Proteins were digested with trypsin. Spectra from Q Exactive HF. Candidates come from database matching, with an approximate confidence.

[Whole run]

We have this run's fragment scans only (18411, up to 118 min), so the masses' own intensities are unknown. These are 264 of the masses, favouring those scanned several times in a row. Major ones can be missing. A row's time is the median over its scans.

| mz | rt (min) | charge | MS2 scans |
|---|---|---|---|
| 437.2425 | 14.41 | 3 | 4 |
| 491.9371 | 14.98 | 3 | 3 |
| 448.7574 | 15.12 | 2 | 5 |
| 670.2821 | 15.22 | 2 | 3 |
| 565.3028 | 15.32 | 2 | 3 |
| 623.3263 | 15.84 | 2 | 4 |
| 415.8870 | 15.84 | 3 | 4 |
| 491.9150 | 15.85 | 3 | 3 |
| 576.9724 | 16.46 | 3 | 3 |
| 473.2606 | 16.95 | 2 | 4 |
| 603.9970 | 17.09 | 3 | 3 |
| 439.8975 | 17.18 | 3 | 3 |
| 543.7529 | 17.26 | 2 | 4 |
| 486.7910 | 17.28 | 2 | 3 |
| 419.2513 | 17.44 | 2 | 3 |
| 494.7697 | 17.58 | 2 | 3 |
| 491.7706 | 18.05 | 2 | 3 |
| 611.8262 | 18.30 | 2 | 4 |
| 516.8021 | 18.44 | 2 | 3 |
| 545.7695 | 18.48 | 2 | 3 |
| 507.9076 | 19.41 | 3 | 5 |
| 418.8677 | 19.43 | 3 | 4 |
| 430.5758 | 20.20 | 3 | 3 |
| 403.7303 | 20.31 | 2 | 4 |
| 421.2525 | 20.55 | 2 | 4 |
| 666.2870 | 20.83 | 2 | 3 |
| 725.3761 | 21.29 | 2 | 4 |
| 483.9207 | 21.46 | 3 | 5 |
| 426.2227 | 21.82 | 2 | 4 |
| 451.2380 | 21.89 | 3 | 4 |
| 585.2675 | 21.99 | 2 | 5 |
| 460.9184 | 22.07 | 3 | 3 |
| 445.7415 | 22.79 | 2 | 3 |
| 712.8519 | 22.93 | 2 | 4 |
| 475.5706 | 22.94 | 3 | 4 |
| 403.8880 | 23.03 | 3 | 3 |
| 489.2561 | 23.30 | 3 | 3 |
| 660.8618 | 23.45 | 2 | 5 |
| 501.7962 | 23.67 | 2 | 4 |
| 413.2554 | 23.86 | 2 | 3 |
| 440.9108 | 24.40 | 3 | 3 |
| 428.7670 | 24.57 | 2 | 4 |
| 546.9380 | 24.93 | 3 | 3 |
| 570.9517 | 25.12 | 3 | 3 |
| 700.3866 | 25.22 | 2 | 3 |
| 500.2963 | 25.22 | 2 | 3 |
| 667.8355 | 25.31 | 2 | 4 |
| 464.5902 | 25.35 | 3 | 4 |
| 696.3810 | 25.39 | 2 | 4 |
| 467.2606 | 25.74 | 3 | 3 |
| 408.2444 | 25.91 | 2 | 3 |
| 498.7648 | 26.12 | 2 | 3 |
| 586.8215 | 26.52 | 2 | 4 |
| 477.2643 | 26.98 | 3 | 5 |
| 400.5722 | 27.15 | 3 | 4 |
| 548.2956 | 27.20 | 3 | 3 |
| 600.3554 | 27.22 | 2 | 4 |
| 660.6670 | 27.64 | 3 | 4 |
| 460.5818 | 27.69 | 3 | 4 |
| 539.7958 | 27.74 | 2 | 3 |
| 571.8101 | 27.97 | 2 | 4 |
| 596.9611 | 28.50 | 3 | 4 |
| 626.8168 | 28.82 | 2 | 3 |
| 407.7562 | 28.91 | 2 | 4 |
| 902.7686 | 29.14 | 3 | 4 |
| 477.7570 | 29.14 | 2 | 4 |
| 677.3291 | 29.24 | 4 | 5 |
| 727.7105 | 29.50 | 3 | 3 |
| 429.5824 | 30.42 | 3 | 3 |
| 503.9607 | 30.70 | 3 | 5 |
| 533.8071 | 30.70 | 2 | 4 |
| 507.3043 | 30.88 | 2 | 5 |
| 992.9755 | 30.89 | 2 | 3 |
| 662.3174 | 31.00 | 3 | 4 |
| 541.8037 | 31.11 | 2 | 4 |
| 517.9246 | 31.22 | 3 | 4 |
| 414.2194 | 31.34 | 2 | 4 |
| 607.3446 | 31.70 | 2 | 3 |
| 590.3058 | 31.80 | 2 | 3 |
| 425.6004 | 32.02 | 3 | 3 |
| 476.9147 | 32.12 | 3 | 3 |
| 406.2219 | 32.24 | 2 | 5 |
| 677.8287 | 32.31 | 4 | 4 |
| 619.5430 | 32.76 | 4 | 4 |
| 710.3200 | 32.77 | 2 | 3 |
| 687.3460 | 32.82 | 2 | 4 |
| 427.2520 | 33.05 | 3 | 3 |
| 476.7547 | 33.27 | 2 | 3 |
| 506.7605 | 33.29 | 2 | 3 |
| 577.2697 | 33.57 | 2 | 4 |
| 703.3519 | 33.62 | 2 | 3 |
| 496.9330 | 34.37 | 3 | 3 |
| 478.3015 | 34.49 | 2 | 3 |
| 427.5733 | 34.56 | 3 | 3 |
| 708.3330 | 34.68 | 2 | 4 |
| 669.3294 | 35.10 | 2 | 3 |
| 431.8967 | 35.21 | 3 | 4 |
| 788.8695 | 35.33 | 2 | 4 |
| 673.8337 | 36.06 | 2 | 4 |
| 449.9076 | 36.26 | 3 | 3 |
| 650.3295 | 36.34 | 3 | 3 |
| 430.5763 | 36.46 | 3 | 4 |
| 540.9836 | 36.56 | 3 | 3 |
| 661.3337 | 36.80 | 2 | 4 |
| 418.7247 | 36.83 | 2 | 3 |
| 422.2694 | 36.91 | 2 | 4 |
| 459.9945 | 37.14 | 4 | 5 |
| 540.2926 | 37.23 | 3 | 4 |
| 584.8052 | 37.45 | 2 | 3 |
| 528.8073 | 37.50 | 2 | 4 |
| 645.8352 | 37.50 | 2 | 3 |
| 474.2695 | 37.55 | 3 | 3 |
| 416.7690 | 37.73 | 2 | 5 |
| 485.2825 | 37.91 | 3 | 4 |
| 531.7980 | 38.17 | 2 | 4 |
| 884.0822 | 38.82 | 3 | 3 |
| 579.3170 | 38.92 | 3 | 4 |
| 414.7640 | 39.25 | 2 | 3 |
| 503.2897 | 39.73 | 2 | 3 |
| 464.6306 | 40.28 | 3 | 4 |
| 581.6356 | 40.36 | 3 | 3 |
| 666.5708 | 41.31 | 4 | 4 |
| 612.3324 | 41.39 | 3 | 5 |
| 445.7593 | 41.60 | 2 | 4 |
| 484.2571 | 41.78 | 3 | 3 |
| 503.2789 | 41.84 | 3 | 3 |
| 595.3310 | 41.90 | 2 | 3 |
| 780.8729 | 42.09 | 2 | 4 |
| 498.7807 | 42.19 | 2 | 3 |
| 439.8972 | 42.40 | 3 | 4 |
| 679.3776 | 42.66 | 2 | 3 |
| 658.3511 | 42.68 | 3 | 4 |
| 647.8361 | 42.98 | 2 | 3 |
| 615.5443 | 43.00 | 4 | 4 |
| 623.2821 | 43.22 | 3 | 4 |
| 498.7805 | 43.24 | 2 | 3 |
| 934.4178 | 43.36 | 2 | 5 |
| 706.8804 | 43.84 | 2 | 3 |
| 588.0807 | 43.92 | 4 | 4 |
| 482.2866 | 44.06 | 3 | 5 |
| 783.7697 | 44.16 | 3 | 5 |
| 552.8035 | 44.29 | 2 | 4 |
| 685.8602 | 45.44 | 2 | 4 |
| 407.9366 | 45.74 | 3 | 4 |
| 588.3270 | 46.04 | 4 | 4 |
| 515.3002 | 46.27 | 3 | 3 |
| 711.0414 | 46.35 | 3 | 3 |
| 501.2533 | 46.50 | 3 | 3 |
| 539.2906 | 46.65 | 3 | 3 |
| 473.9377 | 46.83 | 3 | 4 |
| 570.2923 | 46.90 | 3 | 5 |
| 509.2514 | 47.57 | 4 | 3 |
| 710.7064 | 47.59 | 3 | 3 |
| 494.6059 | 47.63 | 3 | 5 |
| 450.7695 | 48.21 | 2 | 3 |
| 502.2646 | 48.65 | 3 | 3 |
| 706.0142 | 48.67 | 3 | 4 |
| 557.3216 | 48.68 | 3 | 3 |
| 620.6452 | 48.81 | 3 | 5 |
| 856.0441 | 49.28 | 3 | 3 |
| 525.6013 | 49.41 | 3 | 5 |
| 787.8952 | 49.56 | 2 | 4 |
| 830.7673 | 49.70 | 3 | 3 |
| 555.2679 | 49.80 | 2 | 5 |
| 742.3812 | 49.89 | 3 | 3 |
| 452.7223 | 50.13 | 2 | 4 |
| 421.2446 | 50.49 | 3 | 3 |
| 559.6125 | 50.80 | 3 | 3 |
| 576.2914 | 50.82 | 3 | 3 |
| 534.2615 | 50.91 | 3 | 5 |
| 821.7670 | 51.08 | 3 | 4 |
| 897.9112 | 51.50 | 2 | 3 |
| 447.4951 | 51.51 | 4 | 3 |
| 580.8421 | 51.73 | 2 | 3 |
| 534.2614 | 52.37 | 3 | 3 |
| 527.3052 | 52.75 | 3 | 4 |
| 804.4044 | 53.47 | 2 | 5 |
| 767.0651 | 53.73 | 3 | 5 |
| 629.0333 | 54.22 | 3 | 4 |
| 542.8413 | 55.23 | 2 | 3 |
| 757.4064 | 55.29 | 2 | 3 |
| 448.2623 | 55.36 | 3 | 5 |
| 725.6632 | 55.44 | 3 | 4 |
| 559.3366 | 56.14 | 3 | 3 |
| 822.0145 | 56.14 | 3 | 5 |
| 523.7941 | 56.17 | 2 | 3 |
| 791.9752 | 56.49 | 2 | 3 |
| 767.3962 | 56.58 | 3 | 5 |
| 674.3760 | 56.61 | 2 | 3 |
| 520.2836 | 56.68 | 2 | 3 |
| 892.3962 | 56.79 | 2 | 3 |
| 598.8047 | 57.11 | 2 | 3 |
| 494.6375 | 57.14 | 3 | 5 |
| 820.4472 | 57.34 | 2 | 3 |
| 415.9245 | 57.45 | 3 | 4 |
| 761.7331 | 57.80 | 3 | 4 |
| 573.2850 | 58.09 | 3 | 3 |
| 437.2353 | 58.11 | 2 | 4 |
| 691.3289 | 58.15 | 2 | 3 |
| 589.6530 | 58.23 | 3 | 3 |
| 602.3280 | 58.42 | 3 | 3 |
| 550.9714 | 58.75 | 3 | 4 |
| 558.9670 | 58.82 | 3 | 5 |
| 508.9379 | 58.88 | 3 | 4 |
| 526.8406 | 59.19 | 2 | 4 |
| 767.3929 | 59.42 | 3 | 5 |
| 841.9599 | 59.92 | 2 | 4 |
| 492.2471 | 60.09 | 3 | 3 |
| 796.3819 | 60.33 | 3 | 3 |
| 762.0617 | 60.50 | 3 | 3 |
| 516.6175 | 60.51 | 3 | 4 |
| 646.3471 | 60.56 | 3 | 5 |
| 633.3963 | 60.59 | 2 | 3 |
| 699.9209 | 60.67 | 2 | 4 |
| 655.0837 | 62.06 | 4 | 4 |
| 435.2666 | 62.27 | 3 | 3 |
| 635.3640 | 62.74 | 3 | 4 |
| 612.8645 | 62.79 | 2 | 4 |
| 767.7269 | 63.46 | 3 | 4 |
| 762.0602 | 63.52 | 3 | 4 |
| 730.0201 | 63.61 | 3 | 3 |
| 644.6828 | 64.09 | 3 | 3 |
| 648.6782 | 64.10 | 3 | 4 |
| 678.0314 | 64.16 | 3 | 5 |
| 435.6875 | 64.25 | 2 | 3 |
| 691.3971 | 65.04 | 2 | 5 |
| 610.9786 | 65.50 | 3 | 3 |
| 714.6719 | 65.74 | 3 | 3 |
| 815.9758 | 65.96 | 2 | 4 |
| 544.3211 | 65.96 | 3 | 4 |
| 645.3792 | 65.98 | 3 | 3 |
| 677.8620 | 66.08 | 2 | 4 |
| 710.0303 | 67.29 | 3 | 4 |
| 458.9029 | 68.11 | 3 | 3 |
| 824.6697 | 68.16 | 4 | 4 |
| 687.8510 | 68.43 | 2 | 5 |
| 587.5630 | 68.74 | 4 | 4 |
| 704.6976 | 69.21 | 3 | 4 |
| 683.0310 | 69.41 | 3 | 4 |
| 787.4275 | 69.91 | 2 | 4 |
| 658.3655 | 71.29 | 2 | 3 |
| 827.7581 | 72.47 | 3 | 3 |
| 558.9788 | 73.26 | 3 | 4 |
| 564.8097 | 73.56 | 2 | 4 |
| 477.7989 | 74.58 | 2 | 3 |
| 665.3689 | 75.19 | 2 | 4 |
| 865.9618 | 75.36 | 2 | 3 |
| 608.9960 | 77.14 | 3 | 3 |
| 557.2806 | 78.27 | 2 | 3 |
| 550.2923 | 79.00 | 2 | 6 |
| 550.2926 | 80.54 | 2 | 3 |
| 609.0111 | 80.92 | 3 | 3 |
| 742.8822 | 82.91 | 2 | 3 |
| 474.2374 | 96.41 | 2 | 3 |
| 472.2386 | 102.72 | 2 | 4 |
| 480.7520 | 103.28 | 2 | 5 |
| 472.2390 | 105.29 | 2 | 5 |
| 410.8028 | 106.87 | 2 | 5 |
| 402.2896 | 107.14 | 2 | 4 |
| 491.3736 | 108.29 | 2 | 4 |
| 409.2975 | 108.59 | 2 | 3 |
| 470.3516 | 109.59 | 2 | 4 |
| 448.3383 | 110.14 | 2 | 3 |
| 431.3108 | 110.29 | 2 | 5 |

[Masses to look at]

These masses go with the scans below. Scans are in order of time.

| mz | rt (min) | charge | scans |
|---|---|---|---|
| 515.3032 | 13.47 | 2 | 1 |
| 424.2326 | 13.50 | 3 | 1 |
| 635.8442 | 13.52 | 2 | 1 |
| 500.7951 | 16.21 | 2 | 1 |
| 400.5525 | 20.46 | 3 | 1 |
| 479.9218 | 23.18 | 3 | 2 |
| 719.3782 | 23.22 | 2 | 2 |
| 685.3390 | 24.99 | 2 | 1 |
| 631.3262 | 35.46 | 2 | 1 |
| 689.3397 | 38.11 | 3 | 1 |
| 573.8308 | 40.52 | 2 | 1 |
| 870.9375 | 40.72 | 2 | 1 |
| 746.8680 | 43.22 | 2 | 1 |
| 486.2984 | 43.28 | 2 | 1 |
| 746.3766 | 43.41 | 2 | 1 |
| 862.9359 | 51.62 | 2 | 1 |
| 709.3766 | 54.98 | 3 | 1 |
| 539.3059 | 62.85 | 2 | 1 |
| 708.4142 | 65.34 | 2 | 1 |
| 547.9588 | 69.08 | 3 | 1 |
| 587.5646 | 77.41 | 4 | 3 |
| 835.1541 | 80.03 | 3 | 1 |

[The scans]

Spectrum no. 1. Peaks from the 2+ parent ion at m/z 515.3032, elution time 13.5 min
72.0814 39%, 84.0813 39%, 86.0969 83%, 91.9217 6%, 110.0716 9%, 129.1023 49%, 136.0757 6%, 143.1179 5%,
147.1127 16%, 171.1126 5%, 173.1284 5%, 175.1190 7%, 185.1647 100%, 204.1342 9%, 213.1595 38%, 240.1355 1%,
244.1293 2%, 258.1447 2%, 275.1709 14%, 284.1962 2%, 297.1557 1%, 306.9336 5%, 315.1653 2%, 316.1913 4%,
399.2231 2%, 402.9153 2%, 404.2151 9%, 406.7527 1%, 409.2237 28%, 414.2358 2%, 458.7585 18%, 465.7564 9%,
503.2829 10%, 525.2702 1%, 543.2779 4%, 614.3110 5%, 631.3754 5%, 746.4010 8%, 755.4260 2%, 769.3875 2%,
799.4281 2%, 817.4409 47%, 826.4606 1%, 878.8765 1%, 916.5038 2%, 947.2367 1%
Assignment: LVADKVEAGK, probability 0.99
Peak annotations: [(147.11, "y1+"), (204.13, "y2+"), (275.17, "y3+"), (404.22, "y4+"), (503.28, "y5+"), (631.38, "y6+"), (316.19, "y6++"), (746.40, "y7+"), (817.44, "y8+"), (409.22, "y8++"), (916.50, "y9+"), (458.76, "y9++"), (213.16, "b2+"), (284.20, "b3+"), (399.22, "b4+"), (755.43, "b7+"), (826.46, "b8+"), (129.10, "y1-H2O+"), (258.14, "y3-NH3+"), (799.43, "y8-H2O+"), (185.16, "a2+"), (143.12, "internal VA-CO"), (171.11, "internal VA"), (244.13, "internal DK"), (315.17, "internal ADK"), (414.24, "internal VADK"), (72.08, "imm. V"), (84.08, "imm. K-NH3"), (86.10, "imm. L/I")]

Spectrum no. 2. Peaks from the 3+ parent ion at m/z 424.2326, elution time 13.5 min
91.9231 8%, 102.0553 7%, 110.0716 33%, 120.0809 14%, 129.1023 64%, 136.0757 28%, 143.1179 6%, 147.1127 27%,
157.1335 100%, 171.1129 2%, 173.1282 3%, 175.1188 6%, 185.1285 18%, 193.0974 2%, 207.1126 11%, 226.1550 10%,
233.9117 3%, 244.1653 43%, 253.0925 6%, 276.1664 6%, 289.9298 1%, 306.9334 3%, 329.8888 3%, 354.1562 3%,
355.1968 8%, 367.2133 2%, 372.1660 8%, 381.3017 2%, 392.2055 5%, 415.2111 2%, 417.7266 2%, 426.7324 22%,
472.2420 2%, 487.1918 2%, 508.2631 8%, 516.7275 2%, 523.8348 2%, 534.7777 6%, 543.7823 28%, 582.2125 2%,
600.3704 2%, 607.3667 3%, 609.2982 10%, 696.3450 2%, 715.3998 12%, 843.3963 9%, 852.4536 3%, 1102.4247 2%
Assignment: AIAYHDKVEPK, probability 0.99
Peak annotations: [(147.11, "y1+"), (244.17, "y2+"), (600.37, "y5+"), (715.40, "y6+"), (852.45, "y7+"), (426.73, "y7++"), (508.26, "y8++"), (543.78, "y9++"), (185.13, "b2+"), (129.10, "y1-H2O+"), (226.16, "y2-H2O+"), (355.20, "y3-H2O+"), (417.73, "y7-H2O++"), (534.78, "y9-H2O++"), (157.13, "a2+"), (253.09, "internal HD"), (372.17, "internal AYH"), (472.24, "internal DKVE"), (487.19, "internal AYHD"), (102.06, "imm. E"), (110.07, "imm. H"), (136.08, "imm. Y")]

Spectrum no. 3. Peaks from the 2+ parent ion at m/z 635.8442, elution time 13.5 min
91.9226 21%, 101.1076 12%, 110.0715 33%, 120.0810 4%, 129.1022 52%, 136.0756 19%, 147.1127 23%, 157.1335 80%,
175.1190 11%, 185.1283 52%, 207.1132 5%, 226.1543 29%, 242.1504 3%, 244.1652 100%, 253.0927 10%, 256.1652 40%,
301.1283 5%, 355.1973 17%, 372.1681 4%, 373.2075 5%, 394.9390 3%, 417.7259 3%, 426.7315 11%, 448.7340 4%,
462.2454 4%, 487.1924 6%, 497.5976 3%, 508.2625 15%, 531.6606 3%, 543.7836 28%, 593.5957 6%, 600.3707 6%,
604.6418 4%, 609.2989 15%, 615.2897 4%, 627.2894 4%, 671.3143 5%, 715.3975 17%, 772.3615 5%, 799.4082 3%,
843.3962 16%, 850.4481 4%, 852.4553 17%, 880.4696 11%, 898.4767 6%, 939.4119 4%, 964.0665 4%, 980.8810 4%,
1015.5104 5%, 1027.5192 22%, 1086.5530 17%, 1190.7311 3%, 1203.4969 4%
The same neutral mass as scan 2, at another charge and at about the same time. Shared peaks include scan 2's y1+, y2+, y5+, y6+, y7+, y7++, y8++ and y9++.
Assignment: AIAYHDKVEPK, probability 0.99
Peak annotations: [(147.11, "y1+"), (244.17, "y2+"), (373.21, "y3+"), (600.37, "y5+"), (715.40, "y6+"), (852.46, "y7+"), (426.73, "y7++"), (1015.51, "y8+"), (508.26, "y8++"), (1086.55, "y9+"), (543.78, "y9++"), (185.13, "b2+"), (256.17, "b3+"), (671.31, "b6+"), (799.41, "b7+"), (898.48, "b8+"), (1027.52, "b9+"), (129.10, "y1-H2O+"), (226.15, "y2-H2O+"), (355.20, "y3-H2O+"), (417.73, "y7-H2O++"), (880.47, "b8-H2O+"), (157.13, "a2+"), (253.09, "internal HD"), (301.13, "internal YH"), (372.17, "internal AYH"), (487.19, "internal AYHD"), (101.11, "imm. K"), (110.07, "imm. H"), (136.08, "imm. Y")]

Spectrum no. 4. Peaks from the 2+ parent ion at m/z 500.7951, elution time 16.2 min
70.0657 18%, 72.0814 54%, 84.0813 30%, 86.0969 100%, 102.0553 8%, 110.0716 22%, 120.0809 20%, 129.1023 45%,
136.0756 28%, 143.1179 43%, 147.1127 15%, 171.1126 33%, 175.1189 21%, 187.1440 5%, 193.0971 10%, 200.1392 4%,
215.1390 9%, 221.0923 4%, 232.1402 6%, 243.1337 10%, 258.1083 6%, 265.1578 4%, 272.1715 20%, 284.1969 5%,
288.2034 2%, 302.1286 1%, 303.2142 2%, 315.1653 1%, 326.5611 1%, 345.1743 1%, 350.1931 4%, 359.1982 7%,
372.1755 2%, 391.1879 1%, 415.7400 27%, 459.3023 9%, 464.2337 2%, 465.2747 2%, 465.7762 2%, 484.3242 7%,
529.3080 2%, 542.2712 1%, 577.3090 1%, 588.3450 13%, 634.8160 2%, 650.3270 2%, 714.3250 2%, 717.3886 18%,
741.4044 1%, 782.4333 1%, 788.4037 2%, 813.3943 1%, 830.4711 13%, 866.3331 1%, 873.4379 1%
Assignment: AVLEEVKGR, probability 0.99
Peak annotations: [(175.12, "y1+"), (232.14, "y2+"), (459.30, "y4+"), (588.35, "y5+"), (717.39, "y6+"), (359.20, "y6++"), (830.47, "y7+"), (415.74, "y7++"), (465.27, "y8++"), (171.11, "b2+"), (284.20, "b3+"), (350.19, "y6-H2O++"), (143.12, "a2+"), (215.14, "internal LE-CO"), (243.13, "internal LE"), (372.18, "internal LEE"), (72.08, "imm. V"), (84.08, "imm. K-NH3"), (86.10, "imm. L/I"), (102.06, "imm. E")]

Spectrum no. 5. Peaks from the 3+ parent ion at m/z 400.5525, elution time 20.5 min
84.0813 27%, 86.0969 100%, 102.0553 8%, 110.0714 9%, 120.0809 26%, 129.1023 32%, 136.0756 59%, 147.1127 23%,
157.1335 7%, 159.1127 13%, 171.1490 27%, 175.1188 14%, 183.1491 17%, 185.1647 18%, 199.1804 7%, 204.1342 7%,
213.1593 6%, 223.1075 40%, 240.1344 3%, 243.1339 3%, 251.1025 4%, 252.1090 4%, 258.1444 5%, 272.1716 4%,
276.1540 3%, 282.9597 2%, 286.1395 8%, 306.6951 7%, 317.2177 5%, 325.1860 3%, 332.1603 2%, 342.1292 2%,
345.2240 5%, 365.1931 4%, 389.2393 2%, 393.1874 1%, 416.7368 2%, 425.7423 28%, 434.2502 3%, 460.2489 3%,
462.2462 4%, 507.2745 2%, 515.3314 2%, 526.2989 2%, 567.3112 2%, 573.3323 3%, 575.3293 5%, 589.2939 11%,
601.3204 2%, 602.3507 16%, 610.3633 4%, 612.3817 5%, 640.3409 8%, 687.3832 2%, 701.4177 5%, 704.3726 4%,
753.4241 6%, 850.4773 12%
Assignment: VSYPINHIEK, probability 0.99
Peak annotations: [(147.11, "y1+"), (276.15, "y2+"), (389.24, "y3+"), (526.30, "y4+"), (640.34, "y5+"), (753.42, "y6+"), (850.48, "y7+"), (425.74, "y7++"), (507.27, "y8++"), (129.10, "y1-H2O+"), (258.14, "y2-H2O+"), (416.74, "y7-H2O++"), (332.16, "b3-H2O+"), (159.11, "a2+"), (223.11, "internal SY-CO"), (243.13, "internal IE"), (251.10, "internal SY"), (252.11, "internal NH"), (325.19, "internal PIN"), (365.19, "internal INH"), (462.25, "internal PINH"), (575.33, "internal PINHI"), (704.37, "internal PINHIE"), (84.08, "imm. K-NH3"), (86.10, "imm. L/I"), (102.06, "imm. E"), (110.07, "imm. H"), (136.08, "imm. Y")]

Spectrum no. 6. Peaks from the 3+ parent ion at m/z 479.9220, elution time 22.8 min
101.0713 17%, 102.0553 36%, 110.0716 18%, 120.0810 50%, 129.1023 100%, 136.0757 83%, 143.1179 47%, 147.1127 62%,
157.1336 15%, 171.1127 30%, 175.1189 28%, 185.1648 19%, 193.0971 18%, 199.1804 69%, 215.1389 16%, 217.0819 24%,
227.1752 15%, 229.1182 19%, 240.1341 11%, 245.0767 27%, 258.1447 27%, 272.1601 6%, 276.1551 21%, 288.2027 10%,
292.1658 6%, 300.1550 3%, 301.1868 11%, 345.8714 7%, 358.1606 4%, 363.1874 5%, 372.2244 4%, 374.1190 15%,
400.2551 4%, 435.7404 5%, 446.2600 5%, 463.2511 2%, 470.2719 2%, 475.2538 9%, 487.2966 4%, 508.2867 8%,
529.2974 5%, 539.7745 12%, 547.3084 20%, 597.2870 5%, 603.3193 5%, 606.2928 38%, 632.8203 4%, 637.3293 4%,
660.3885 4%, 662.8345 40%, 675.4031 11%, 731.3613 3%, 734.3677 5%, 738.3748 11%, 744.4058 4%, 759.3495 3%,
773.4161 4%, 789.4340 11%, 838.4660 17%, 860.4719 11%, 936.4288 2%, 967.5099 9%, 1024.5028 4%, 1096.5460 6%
Assignment: ILDEEYKTAVEK, probability 0.99
Peak annotations: [(147.11, "y1+"), (276.16, "y2+"), (446.26, "y4+"), (547.31, "y5+"), (675.40, "y6+"), (838.47, "y7+"), (967.51, "y8+"), (1096.55, "y9+"), (606.29, "y10++"), (662.83, "y11++"), (227.18, "b2+"), (129.10, "y1-H2O+"), (258.14, "y2-H2O+"), (529.30, "y5-H2O+"), (475.25, "y8-H2O++"), (539.77, "y9-H2O++"), (597.29, "y10-H2O++"), (199.18, "a2+"), (143.12, "internal AV-CO"), (171.11, "internal AV"), (217.08, "internal DE-CO"), (229.12, "internal LD"), (245.08, "internal DE"), (272.16, "internal TAV"), (292.17, "internal YK"), (300.16, "internal AVE"), (301.19, "internal KTA"), (358.16, "internal LDE"), (374.12, "internal DEE"), (400.26, "internal KTAV"), (102.06, "imm. E"), (136.08, "imm. Y")]

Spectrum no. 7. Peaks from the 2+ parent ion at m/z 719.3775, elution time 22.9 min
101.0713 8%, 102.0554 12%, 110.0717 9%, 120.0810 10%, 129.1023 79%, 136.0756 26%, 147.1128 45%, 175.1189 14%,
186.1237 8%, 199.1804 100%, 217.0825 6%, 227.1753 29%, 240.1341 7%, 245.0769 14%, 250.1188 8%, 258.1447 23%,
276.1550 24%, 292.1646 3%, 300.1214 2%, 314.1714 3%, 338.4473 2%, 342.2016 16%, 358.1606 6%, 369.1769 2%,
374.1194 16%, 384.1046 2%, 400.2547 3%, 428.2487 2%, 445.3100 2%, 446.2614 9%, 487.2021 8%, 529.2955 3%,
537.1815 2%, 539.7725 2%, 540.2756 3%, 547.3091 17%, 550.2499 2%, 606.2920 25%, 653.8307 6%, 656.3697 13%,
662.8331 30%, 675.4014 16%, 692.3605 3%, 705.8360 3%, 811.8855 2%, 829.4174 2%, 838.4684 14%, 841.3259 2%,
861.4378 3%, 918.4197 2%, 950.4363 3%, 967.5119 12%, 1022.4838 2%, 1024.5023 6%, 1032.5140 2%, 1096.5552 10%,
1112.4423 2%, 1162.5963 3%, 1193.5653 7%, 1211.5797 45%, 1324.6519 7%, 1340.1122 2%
Same neutral mass as scan 6, at another charge and at about the same time. Shared peaks include that scan's y4+, y5+, y6+, y7+, y8+, y9+, y10++ and y11++.
Assignment: ILDEEYKTAVEK, probability 0.99
Peak annotations: [(147.11, "y1+"), (276.16, "y2+"), (446.26, "y4+"), (547.31, "y5+"), (675.40, "y6+"), (838.47, "y7+"), (967.51, "y8+"), (1096.56, "y9+"), (1211.58, "y10+"), (606.29, "y10++"), (1324.65, "y11+"), (662.83, "y11++"), (227.18, "b2+"), (342.20, "b3+"), (1162.60, "b10+"), (129.10, "y1-H2O+"), (258.14, "y2-H2O+"), (428.25, "y4-H2O+"), (529.30, "y5-H2O+"), (539.77, "y9-H2O++"), (1193.57, "y10-H2O+"), (653.83, "y11-H2O++"), (199.18, "a2+"), (217.08, "internal DE-CO"), (245.08, "internal DE"), (292.16, "internal YK"), (358.16, "internal LDE"), (374.12, "internal DEE"), (400.25, "internal KTAV"), (487.20, "internal LDEE"), (537.18, "internal DEEY"), (550.25, "internal EEYK"), (102.06, "imm. E"), (136.08, "imm. Y"), (540.28, "y9-H2O++ isotope")]

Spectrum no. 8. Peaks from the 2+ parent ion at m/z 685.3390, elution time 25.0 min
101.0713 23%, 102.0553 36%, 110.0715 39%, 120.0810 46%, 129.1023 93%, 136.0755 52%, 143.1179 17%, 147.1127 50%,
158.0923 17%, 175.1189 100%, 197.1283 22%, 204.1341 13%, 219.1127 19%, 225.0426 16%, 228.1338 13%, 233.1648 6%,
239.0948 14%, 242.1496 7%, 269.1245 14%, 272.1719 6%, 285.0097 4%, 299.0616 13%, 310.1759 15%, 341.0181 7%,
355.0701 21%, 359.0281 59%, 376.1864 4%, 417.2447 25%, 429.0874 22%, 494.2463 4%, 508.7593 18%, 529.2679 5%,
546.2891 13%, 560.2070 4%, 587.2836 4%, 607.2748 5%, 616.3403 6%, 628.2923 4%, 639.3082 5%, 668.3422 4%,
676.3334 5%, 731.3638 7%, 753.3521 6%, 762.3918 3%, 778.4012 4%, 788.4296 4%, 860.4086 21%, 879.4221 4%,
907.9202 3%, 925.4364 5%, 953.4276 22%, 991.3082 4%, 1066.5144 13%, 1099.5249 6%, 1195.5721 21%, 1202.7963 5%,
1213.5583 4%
Assignment: (-17.03)-QLERENAELER, probability 0.95
Peak annotations: [(175.12, "y1+"), (417.24, "y3+"), (546.29, "y4+"), (731.36, "y6+"), (860.41, "y7+"), (508.76, "y8++"), (639.31, "b5+"), (753.35, "b6+"), (953.43, "b8+"), (1066.51, "b9+"), (158.09, "y1-NH3+"), (197.13, "a2+"), (925.44, "a8+"), (676.33, "precursor-H2O++"), (101.07, "imm. Q"), (102.06, "imm. E")]

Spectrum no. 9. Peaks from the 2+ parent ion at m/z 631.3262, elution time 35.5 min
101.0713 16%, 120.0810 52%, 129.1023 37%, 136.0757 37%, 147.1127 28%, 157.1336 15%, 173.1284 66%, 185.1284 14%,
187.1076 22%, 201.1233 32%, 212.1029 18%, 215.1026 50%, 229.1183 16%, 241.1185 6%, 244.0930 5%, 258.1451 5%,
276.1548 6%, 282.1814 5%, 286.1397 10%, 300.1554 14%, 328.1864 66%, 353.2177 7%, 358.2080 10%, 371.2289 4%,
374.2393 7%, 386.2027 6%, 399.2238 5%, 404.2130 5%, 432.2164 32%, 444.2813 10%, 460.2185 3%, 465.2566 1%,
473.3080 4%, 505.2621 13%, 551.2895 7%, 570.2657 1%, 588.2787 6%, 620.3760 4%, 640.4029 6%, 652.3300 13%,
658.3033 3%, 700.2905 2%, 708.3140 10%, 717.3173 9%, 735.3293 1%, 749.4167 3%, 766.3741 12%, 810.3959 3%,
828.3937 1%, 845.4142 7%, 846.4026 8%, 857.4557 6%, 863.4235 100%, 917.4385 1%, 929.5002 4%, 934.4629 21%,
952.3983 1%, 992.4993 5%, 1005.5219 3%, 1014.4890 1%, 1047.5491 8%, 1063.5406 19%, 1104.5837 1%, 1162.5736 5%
Assignment: VDLAPNFTQEK, probability 0.99
Peak annotations: [(147.11, "y1+"), (276.15, "y2+"), (404.21, "y3+"), (505.26, "y4+"), (652.33, "y5+"), (766.37, "y6+"), (863.42, "y7+"), (432.22, "y7++"), (934.46, "y8+"), (1047.55, "y9+"), (1162.57, "y10+"), (215.10, "b2+"), (328.19, "b3+"), (399.22, "b4+"), (129.10, "y1-H2O+"), (258.15, "y2-H2O+"), (386.20, "y3-H2O+"), (845.41, "y7-H2O+"), (846.40, "y7-NH3+"), (917.44, "y8-NH3+"), (187.11, "a2+"), (371.23, "a4+"), (157.13, "internal LA-CO"), (185.13, "internal LA"), (201.12, "internal DL-CO"), (212.10, "internal PN"), (229.12, "internal DL"), (282.18, "internal LAP"), (300.16, "internal DLA"), (460.22, "internal PNFT"), (588.28, "internal PNFTQ"), (717.32, "internal PNFTQE"), (101.07, "imm. Q"), (120.08, "imm. F")]

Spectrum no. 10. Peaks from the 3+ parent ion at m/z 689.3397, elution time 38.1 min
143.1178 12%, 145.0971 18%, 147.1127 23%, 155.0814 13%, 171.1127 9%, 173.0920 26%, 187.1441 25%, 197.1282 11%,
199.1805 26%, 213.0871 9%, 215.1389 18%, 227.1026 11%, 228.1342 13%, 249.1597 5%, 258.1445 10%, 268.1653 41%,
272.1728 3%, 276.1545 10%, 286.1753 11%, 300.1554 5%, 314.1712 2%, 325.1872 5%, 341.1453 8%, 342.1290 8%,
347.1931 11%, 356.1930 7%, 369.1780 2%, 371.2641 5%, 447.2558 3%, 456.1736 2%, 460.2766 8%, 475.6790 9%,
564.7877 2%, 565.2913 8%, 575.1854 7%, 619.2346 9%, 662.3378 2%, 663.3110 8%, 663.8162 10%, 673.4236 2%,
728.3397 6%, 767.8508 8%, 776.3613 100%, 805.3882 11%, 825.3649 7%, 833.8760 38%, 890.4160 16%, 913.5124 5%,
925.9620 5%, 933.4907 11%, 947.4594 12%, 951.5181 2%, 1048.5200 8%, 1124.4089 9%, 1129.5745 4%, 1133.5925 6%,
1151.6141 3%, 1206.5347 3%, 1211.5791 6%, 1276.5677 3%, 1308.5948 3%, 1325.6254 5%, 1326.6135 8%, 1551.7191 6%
Assignment: ATLIDPENYDKSEELAEK isolated at M+1, probability 0.99
Peak annotations: [(147.11, "y1+"), (276.15, "y2+"), (347.19, "y3+"), (460.28, "y4+"), (805.39, "y7+"), (933.49, "y8+"), (1048.52, "y9+"), (1211.58, "y10+"), (1325.63, "y11+"), (663.31, "y11++"), (1551.72, "y13+"), (776.36, "y13++"), (833.88, "y14++"), (890.42, "y15++"), (173.09, "b2+"), (286.18, "b3+"), (258.14, "y2-H2O+"), (1308.59, "y11-NH3+"), (767.85, "y13-NH3++"), (825.36, "y14-NH3++"), (155.08, "b2-H2O+"), (268.17, "b3-H2O+"), (145.10, "a2+"), (187.14, "internal TL-CO"), (197.13, "internal TL-H2O"), (213.09, "internal DP"), (215.14, "internal TL"), (227.10, "internal PE"), (314.17, "internal ELA"), (341.15, "internal PEN"), (342.13, "internal DPE"), (456.17, "internal DPEN"), (619.23, "internal PENYD"), (663.82, "y11++ isotope")]

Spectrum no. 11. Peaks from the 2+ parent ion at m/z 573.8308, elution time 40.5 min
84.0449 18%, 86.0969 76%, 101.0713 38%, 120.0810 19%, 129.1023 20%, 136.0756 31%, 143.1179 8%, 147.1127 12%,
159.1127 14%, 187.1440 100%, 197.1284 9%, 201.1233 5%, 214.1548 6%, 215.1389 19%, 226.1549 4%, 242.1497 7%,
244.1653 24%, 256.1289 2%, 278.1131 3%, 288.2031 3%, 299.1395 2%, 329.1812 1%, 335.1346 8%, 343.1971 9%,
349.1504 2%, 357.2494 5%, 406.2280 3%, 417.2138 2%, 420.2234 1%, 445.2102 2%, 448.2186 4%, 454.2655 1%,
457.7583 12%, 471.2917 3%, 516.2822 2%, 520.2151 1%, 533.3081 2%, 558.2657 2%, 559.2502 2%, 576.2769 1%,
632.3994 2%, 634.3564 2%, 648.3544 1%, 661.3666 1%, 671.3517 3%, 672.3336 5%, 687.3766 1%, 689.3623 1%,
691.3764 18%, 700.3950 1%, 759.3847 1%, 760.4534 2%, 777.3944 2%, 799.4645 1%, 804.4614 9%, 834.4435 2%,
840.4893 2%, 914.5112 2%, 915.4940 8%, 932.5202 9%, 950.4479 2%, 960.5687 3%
Assignment: TIQLGYNLPK, probability 0.95
Peak annotations: [(147.11, "y1+"), (244.17, "y2+"), (357.25, "y3+"), (471.29, "y4+"), (634.36, "y5+"), (691.38, "y6+"), (804.46, "y7+"), (932.52, "y8+"), (215.14, "b2+"), (343.20, "b3+"), (129.10, "y1-H2O+"), (226.15, "y2-H2O+"), (454.27, "y4-NH3+"), (915.49, "y8-NH3+"), (197.13, "b2-H2O+"), (187.14, "a2+"), (214.15, "internal IQ-CO"), (242.15, "internal IQ"), (278.11, "internal YN"), (335.13, "internal GYN"), (448.22, "internal LGYN"), (84.04, "imm. Q-NH3"), (86.10, "imm. L/I"), (101.07, "imm. Q"), (136.08, "imm. Y")]
Probable co-eluting peptide: SVSLQLISATK [z=2] - y4+ 406.23, y6+ 632.40, y7+ 760.45, y9+ 960.57

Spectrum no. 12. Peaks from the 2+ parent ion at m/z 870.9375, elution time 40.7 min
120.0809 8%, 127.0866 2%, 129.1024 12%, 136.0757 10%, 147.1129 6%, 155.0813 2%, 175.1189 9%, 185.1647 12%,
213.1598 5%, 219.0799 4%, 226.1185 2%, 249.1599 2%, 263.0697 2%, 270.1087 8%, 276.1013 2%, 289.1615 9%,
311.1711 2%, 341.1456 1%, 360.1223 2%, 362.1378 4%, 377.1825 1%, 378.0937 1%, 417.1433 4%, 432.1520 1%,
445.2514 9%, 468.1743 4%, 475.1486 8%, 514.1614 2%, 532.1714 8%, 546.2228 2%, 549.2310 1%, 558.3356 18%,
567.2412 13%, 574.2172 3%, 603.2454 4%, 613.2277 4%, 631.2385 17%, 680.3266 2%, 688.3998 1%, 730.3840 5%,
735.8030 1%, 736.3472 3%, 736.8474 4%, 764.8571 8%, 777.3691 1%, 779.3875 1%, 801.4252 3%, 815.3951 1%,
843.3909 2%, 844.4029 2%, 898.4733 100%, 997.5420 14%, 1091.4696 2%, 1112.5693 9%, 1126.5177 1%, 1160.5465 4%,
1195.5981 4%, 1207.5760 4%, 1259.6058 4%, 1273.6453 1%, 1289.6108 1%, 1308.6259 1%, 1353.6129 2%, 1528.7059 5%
Assignment: VIGPDM(+15.99)DVPAGDIGVGGR, probability 0.99
Peak annotations: [(175.12, "y1+"), (289.16, "y3+"), (445.25, "y5+"), (558.34, "y6+"), (730.38, "y8+"), (801.43, "y9+"), (898.47, "y10+"), (997.54, "y11+"), (1112.57, "y12+"), (1259.61, "y13+"), (736.35, "y15++"), (1528.71, "y16+"), (764.86, "y16++"), (213.16, "b2+"), (843.39, "b8+"), (1195.60, "y13-CH4SO+"), (680.33, "b7-CH4SO+"), (185.16, "a2+"), (815.40, "a8+"), (127.09, "internal GP-CO"), (155.08, "internal GP"), (226.12, "internal PAG"), (263.07, "internal DM(+15.99)"), (270.11, "internal GPD"), (341.15, "internal PAGD"), (360.12, "internal PDM(+15.99)"), (362.14, "internal M(+15.99)DV"), (378.09, "internal DM(+15.99)D"), (417.14, "internal GPDM(+15.99)"), (475.15, "internal PDM(+15.99)D"), (574.22, "internal PDM(+15.99)DV"), (736.85, "y15++ isotope")]

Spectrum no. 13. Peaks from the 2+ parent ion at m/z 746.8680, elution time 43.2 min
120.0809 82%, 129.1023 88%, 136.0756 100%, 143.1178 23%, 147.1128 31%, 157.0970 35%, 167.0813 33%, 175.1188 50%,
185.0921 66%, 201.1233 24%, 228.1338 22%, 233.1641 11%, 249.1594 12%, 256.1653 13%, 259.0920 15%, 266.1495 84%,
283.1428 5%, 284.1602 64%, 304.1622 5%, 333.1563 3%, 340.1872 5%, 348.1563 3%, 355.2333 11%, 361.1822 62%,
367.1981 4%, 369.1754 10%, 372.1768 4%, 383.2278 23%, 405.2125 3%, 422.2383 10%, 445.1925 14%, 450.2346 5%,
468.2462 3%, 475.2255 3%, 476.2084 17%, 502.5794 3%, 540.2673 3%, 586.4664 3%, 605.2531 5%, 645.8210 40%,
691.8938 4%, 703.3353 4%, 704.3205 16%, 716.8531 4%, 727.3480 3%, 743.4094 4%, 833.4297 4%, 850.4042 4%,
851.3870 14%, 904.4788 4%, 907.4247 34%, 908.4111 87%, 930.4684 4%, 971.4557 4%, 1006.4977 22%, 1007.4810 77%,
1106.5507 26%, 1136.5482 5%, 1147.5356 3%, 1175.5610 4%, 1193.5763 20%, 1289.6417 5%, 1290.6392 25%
Assignment: TTPSVVGFVEN(+0.98)GER, probability 0.99
Peak annotations: [(175.12, "y1+"), (304.16, "y2+"), (361.18, "y3+"), (476.21, "y4+"), (605.25, "y5+"), (704.32, "y6+"), (851.39, "y7+"), (908.41, "y8+"), (1007.48, "y9+"), (1106.55, "y10+"), (1193.58, "y11+"), (1290.64, "y12+"), (645.82, "y12++"), (1175.56, "y11-H2O+"), (185.09, "b2-H2O+"), (369.18, "b4-H2O+"), (468.25, "b5-H2O+"), (129.10, "internal VG-CO"), (157.10, "internal VG"), (256.17, "internal VVG"), (266.15, "internal PSV-H2O"), (284.16, "internal PSV"), (383.23, "internal PSVV"), (120.08, "imm. F")]

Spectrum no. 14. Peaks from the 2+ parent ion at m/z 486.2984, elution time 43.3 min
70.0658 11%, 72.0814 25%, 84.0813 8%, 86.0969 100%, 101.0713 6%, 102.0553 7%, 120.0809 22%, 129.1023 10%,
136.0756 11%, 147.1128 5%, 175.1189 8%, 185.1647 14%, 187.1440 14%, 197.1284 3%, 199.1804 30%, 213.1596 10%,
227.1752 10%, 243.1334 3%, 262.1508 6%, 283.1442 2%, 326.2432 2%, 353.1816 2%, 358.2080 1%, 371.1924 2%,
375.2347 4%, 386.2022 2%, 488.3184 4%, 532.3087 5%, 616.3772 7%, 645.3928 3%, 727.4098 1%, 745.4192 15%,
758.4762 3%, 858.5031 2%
Assignment: LLEQLISR, probability 0.99
Peak annotations: [(175.12, "y1+"), (262.15, "y2+"), (375.23, "y3+"), (488.32, "y4+"), (616.38, "y5+"), (745.42, "y6+"), (858.50, "y7+"), (227.18, "b2+"), (358.21, "y3-NH3+"), (727.41, "y6-H2O+"), (199.18, "a2+"), (243.13, "internal LE"), (353.18, "internal LEQ-H2O"), (371.19, "internal LEQ"), (86.10, "imm. L/I"), (101.07, "imm. Q"), (102.06, "imm. E")]

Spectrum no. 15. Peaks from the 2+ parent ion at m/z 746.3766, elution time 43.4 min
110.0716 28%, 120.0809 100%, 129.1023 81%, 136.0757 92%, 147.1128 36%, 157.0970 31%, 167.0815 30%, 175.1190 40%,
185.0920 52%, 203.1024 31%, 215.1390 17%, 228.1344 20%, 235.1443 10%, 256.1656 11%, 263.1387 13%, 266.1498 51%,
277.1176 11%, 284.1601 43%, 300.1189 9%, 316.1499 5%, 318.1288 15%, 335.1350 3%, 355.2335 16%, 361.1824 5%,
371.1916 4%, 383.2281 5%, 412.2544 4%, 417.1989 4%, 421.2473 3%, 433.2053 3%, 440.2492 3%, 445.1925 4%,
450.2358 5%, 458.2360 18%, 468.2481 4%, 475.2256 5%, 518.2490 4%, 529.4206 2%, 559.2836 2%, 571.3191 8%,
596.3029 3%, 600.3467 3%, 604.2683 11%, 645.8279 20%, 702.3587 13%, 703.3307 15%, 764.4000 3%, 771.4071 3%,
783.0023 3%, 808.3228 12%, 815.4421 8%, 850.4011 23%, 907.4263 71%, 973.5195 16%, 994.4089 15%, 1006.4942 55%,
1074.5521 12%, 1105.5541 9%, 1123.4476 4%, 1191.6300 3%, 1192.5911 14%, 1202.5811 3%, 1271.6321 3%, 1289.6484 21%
Compared with scan 13, the neutral mass is about 0.98 Da lighter. The peaks in common include that scan's y1+ and y3+. Shifted by that mass: scan 13's y4+ to 475.23, y5+ to 604.27, y6+ to 703.33, y7+ to 850.40, y8+ to 907.43.
Assignment: TTPSVVGFVENGER, probability 0.99
Peak annotations: [(175.12, "y1+"), (361.18, "y3+"), (475.23, "y4+"), (604.27, "y5+"), (703.33, "y6+"), (850.40, "y7+"), (907.43, "y8+"), (1006.49, "y9+"), (1105.55, "y10+"), (1192.59, "y11+"), (1289.65, "y12+"), (203.10, "b2+"), (1271.63, "y12-H2O+"), (185.09, "b2-H2O+"), (468.25, "b5-H2O+"), (771.41, "b8-H2O+"), (256.17, "internal VVG"), (266.15, "internal PSV-H2O"), (284.16, "internal PSV"), (383.23, "internal PSVV"), (433.21, "internal GFVE"), (440.25, "internal PSVVG"), (120.08, "imm. F")]

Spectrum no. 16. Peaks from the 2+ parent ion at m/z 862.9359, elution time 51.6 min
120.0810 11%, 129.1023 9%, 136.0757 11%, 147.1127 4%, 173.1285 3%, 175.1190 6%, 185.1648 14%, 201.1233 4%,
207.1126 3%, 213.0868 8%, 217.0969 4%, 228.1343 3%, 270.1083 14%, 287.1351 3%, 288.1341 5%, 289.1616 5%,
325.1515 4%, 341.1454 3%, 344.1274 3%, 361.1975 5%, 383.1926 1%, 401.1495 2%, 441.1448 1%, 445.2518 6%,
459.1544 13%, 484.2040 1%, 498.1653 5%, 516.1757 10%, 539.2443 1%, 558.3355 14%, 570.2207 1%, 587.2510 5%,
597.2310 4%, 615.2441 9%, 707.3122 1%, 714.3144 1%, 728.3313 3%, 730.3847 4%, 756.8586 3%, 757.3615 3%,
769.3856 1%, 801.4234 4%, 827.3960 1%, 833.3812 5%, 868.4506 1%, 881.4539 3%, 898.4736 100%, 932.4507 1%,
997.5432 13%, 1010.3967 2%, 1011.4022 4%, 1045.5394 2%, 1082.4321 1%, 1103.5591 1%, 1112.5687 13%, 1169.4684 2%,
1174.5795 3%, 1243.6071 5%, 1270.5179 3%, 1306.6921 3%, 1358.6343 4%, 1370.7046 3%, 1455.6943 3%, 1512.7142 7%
Against scan 12, the neutral mass is about 16.00 Da lighter. Shared peaks include scan 12's y3+, y5+, y6+, y8+, y9+, y10+, y11+ and y12+. Shifted by that mass, divided by the ion's charge: that scan's b8+ to 827.40, y13+ to 1243.61, y16+ to 1512.71, y16++ to 756.86.
Assignment: VIGPDMDVPAGDIGVGGR, probability 0.99
Peak annotations: [(175.12, "y1+"), (289.16, "y3+"), (445.25, "y5+"), (558.34, "y6+"), (730.38, "y8+"), (801.42, "y9+"), (898.47, "y10+"), (997.54, "y11+"), (1112.57, "y12+"), (1243.61, "y13+"), (1358.63, "y14+"), (1455.69, "y15+"), (1512.71, "y16+"), (756.86, "y16++"), (728.33, "b7+"), (827.40, "b8+"), (881.45, "y10-NH3+"), (185.16, "a2+"), (213.09, "internal PD"), (270.11, "internal GPD"), (341.15, "internal PAGD"), (344.13, "internal PDM"), (383.19, "internal IGPD"), (401.15, "internal GPDM"), (459.15, "internal PDMD"), (757.36, "y16++ isotope")]

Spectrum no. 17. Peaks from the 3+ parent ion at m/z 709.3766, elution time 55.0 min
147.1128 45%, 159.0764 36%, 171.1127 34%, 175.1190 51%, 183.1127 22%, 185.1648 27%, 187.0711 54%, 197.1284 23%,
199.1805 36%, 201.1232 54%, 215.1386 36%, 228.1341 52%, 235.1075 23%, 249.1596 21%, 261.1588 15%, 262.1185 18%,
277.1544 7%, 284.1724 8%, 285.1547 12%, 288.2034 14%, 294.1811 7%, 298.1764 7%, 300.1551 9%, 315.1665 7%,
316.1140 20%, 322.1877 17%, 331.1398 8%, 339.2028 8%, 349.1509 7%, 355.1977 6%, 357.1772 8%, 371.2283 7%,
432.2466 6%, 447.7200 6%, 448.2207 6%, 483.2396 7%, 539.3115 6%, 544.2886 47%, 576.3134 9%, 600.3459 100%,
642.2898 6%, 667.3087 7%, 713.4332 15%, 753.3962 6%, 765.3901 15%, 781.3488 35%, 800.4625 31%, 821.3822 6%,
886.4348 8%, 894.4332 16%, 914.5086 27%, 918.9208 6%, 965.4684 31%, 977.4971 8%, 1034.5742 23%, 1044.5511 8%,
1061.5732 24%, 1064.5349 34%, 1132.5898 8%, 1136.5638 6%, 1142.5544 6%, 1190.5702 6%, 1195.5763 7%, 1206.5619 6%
Assignment: AHLTDENLAVFNSLPTGVAR isolated at M+1, probability 0.99
Peak annotations: [(175.12, "y1+"), (600.35, "y6+"), (713.43, "y7+"), (800.46, "y8+"), (914.51, "y9+"), (1061.57, "y10+"), (322.19, "b3+"), (667.31, "b6+"), (781.35, "b7+"), (894.43, "b8+"), (447.72, "b8++"), (965.47, "b9+"), (483.24, "b9++"), (1064.53, "b10+"), (1044.55, "y10-NH3+"), (228.13, "internal GVA"), (298.18, "internal SLP"), (315.17, "internal NSL"), (331.14, "internal FNS-H2O"), (349.15, "internal FNS"), (355.20, "internal PTGV"), (357.18, "internal ENL"), (448.22, "internal VFNS")]

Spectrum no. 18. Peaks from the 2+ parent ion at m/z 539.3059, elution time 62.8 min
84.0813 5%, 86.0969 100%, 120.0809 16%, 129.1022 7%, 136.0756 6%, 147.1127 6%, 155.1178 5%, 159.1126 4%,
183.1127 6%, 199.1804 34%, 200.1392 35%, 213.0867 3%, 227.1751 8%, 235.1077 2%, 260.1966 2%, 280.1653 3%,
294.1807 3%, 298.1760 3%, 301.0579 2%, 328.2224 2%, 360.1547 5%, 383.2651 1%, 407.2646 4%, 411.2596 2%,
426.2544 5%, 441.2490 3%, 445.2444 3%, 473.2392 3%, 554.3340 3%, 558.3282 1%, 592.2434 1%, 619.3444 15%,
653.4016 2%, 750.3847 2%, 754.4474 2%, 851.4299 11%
Assignment: IITMPDFLK, probability 0.99
Peak annotations: [(147.11, "y1+"), (260.20, "y2+"), (407.26, "y3+"), (619.34, "y5+"), (750.38, "y6+"), (851.43, "y7+"), (227.18, "b2+"), (328.22, "b3+"), (129.10, "y1-H2O+"), (441.25, "b4-H2O+"), (199.18, "a2+"), (213.09, "internal PD"), (360.15, "internal PDF"), (473.24, "internal PDFL"), (84.08, "imm. K-NH3"), (86.10, "imm. L/I"), (120.08, "imm. F")]

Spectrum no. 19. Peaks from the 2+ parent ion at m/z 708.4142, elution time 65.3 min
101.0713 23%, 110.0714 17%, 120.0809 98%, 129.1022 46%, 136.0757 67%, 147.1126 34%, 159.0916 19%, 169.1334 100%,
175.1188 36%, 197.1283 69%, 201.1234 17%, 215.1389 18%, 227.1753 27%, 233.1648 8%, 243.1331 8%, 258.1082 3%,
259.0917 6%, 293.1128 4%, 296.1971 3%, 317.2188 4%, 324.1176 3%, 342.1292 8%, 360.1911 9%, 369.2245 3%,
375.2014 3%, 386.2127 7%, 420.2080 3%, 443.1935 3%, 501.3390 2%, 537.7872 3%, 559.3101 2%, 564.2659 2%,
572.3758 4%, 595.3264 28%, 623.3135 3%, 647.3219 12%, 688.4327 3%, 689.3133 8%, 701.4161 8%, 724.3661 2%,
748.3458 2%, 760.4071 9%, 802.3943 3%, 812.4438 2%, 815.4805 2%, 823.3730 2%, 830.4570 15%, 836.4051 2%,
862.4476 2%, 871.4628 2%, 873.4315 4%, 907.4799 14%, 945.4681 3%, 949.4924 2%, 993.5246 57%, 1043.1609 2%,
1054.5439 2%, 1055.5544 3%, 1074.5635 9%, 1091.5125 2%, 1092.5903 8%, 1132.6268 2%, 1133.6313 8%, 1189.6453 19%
Assignment: LIPVYEEALAAVK, probability 0.99
Peak annotations: [(147.11, "y1+"), (317.22, "y3+"), (501.34, "y5+"), (572.38, "y6+"), (701.42, "y7+"), (830.46, "y8+"), (993.52, "y9+"), (1092.59, "y10+"), (1189.65, "y11+"), (595.33, "y11++"), (227.18, "b2+"), (129.10, "y1-H2O+"), (812.44, "y8-H2O+"), (360.19, "internal PVY"), (689.31, "internal PVYEEA"), (136.08, "imm. Y")]

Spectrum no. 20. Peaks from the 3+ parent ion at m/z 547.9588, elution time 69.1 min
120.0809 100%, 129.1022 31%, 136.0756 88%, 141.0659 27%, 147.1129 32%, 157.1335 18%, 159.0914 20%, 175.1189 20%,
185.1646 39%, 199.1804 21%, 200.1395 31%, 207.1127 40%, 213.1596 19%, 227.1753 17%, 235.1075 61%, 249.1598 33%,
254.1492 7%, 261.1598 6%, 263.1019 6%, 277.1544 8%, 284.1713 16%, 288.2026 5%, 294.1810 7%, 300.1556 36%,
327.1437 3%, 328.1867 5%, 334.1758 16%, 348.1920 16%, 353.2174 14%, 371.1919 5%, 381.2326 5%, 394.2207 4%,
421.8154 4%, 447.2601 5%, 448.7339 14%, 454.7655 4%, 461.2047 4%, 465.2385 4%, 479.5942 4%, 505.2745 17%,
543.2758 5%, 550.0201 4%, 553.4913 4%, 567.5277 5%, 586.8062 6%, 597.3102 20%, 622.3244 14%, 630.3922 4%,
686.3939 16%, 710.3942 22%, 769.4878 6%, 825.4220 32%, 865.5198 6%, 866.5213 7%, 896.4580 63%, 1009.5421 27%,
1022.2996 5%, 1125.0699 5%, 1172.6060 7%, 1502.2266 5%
Assignment: ADLVAYIADLANQHK, probability 0.99
Peak annotations: [(147.11, "y1+"), (284.17, "y2+"), (597.31, "y5+"), (710.39, "y6+"), (825.42, "y7+"), (896.46, "y8+"), (448.73, "y8++"), (1009.54, "y9+"), (505.27, "y9++"), (1172.61, "y10+"), (586.81, "y10++"), (622.32, "y11++"), (300.16, "b3+"), (129.10, "y1-H2O+"), (394.22, "y3-H2O+"), (328.19, "internal DLV"), (334.18, "internal VAY"), (348.19, "internal AYI"), (371.19, "internal ADLA"), (447.26, "internal LVAY"), (136.08, "imm. Y")]

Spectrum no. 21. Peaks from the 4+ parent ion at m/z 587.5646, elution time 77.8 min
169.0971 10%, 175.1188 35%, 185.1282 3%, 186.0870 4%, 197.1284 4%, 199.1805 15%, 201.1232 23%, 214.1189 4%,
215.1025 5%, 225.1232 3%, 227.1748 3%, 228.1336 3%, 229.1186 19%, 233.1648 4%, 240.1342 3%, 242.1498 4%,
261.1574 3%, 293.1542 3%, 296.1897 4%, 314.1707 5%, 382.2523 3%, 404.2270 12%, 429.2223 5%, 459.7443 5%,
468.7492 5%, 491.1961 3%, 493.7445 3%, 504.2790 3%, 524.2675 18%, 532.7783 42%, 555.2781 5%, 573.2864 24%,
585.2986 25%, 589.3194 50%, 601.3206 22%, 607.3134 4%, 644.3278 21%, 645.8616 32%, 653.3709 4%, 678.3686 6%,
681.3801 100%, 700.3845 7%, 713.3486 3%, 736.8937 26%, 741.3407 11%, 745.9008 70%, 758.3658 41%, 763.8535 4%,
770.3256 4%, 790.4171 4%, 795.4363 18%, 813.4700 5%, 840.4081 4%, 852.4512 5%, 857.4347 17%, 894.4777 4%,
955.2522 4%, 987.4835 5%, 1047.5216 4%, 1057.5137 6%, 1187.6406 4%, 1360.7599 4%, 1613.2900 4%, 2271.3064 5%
Assignment: KSDLEANVEALIQETDFLRR, probability 0.99
Peak annotations: [(175.12, "y1+"), (296.19, "y4++"), (404.23, "y6++"), (468.75, "y7++"), (532.78, "y8++"), (589.32, "y9++"), (645.86, "y10++"), (681.38, "y11++"), (745.90, "y12++"), (795.44, "y13++"), (852.45, "y14++"), (573.29, "b5+"), (644.33, "b6+"), (758.37, "b7+"), (857.43, "b8+"), (429.22, "b8++"), (493.74, "b9++"), (1057.51, "b10+"), (790.42, "y6-NH3+"), (459.74, "y7-H2O++"), (1047.52, "y8-NH3+"), (524.27, "y8-NH3++"), (736.89, "y12-H2O++"), (555.28, "b5-H2O+"), (741.34, "b7-NH3+"), (840.41, "b8-NH3+"), (185.13, "internal AL"), (186.09, "internal AN"), (199.18, "internal LI-CO"), (201.12, "internal DL-CO"), (214.12, "internal NV"), (227.17, "internal LI"), (229.12, "internal DL"), (233.16, "internal FL-CO"), (242.15, "internal IQ"), (261.16, "internal FL"), (314.17, "internal LEA")]

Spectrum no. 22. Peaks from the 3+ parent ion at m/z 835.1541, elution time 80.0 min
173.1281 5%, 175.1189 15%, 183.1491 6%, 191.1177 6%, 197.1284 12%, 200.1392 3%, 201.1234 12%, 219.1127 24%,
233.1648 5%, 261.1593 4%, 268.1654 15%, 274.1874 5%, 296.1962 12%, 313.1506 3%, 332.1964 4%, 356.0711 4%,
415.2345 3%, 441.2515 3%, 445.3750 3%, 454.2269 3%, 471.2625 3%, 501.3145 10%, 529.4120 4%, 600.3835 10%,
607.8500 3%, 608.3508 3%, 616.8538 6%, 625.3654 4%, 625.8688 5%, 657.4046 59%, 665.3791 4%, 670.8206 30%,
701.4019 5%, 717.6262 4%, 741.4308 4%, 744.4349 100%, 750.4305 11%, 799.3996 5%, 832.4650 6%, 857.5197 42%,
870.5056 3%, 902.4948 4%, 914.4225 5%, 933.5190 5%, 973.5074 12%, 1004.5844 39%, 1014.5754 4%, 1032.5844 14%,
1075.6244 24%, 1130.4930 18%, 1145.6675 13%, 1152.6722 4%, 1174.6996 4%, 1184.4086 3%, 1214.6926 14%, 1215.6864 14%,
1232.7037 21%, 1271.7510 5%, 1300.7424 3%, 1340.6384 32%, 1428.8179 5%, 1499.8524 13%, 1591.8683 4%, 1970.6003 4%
Assignment: VTLLNGPHTVLSPVAFLSGVNIVR, probability 0.99
Peak annotations: [(175.12, "y1+"), (274.19, "y2+"), (501.31, "y4+"), (600.38, "y5+"), (657.40, "y6+"), (744.43, "y7+"), (857.52, "y8+"), (1004.58, "y9+"), (1075.62, "y10+"), (1174.70, "y11+"), (1271.75, "y12+"), (201.12, "b2+"), (832.47, "b8+"), (933.52, "b9+"), (1032.58, "b10+"), (1145.67, "b11+"), (1232.70, "b12+"), (616.85, "b12++"), (665.38, "b13++"), (1428.82, "b14+"), (1499.85, "b15+"), (750.43, "b15++"), (296.20, "b3-H2O+"), (1014.58, "b10-H2O+"), (1214.69, "b12-H2O+"), (607.85, "b12-H2O++"), (741.43, "b15-H2O++"), (173.13, "a2+"), (191.12, "internal AF-CO"), (197.13, "internal PV"), (219.11, "internal AF"), (233.16, "internal FL-CO"), (261.16, "internal FL"), (268.17, "internal PVA"), (332.20, "internal AFL"), (415.23, "internal PVAF"), (608.35, "b12-H2O++ isotope"), (1215.69, "b12-H2O+ isotope")]

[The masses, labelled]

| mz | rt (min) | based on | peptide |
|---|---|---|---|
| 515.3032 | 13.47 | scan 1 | LVADKVEAGK |
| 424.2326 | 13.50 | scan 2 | AIAYHDKVEPK |
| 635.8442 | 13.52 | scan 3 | AIAYHDKVEPK |
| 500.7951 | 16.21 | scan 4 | AVLEEVKGR |
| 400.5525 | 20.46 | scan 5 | VSYPINHIEK |
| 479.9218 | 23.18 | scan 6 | ILDEEYKTAVEK |
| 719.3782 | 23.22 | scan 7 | ILDEEYKTAVEK |
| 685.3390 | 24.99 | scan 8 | (-17.03)-QLERENAELER |
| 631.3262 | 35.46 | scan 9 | VDLAPNFTQEK |
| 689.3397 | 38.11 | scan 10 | ATLIDPENYDKSEELAEK isolated at M+1 |
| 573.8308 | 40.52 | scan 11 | TIQLGYNLPK |
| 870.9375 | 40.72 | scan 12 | VIGPDM(+15.99)DVPAGDIGVGGR |
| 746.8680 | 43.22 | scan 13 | TTPSVVGFVEN(+0.98)GER |
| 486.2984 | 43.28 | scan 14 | LLEQLISR |
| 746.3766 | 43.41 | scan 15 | TTPSVVGFVENGER |
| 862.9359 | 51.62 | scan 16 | VIGPDMDVPAGDIGVGGR |
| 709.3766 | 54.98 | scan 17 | AHLTDENLAVFNSLPTGVAR isolated at M+1 |
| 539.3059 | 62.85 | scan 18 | IITMPDFLK |
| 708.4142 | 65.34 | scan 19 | LIPVYEEALAAVK |
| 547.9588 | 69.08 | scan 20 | ADLVAYIADLANQHK |
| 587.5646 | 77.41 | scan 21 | KSDLEANVEALIQETDFLRR |
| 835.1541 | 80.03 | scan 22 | VTLLNGPHTVLSPVAFLSGVNIVR |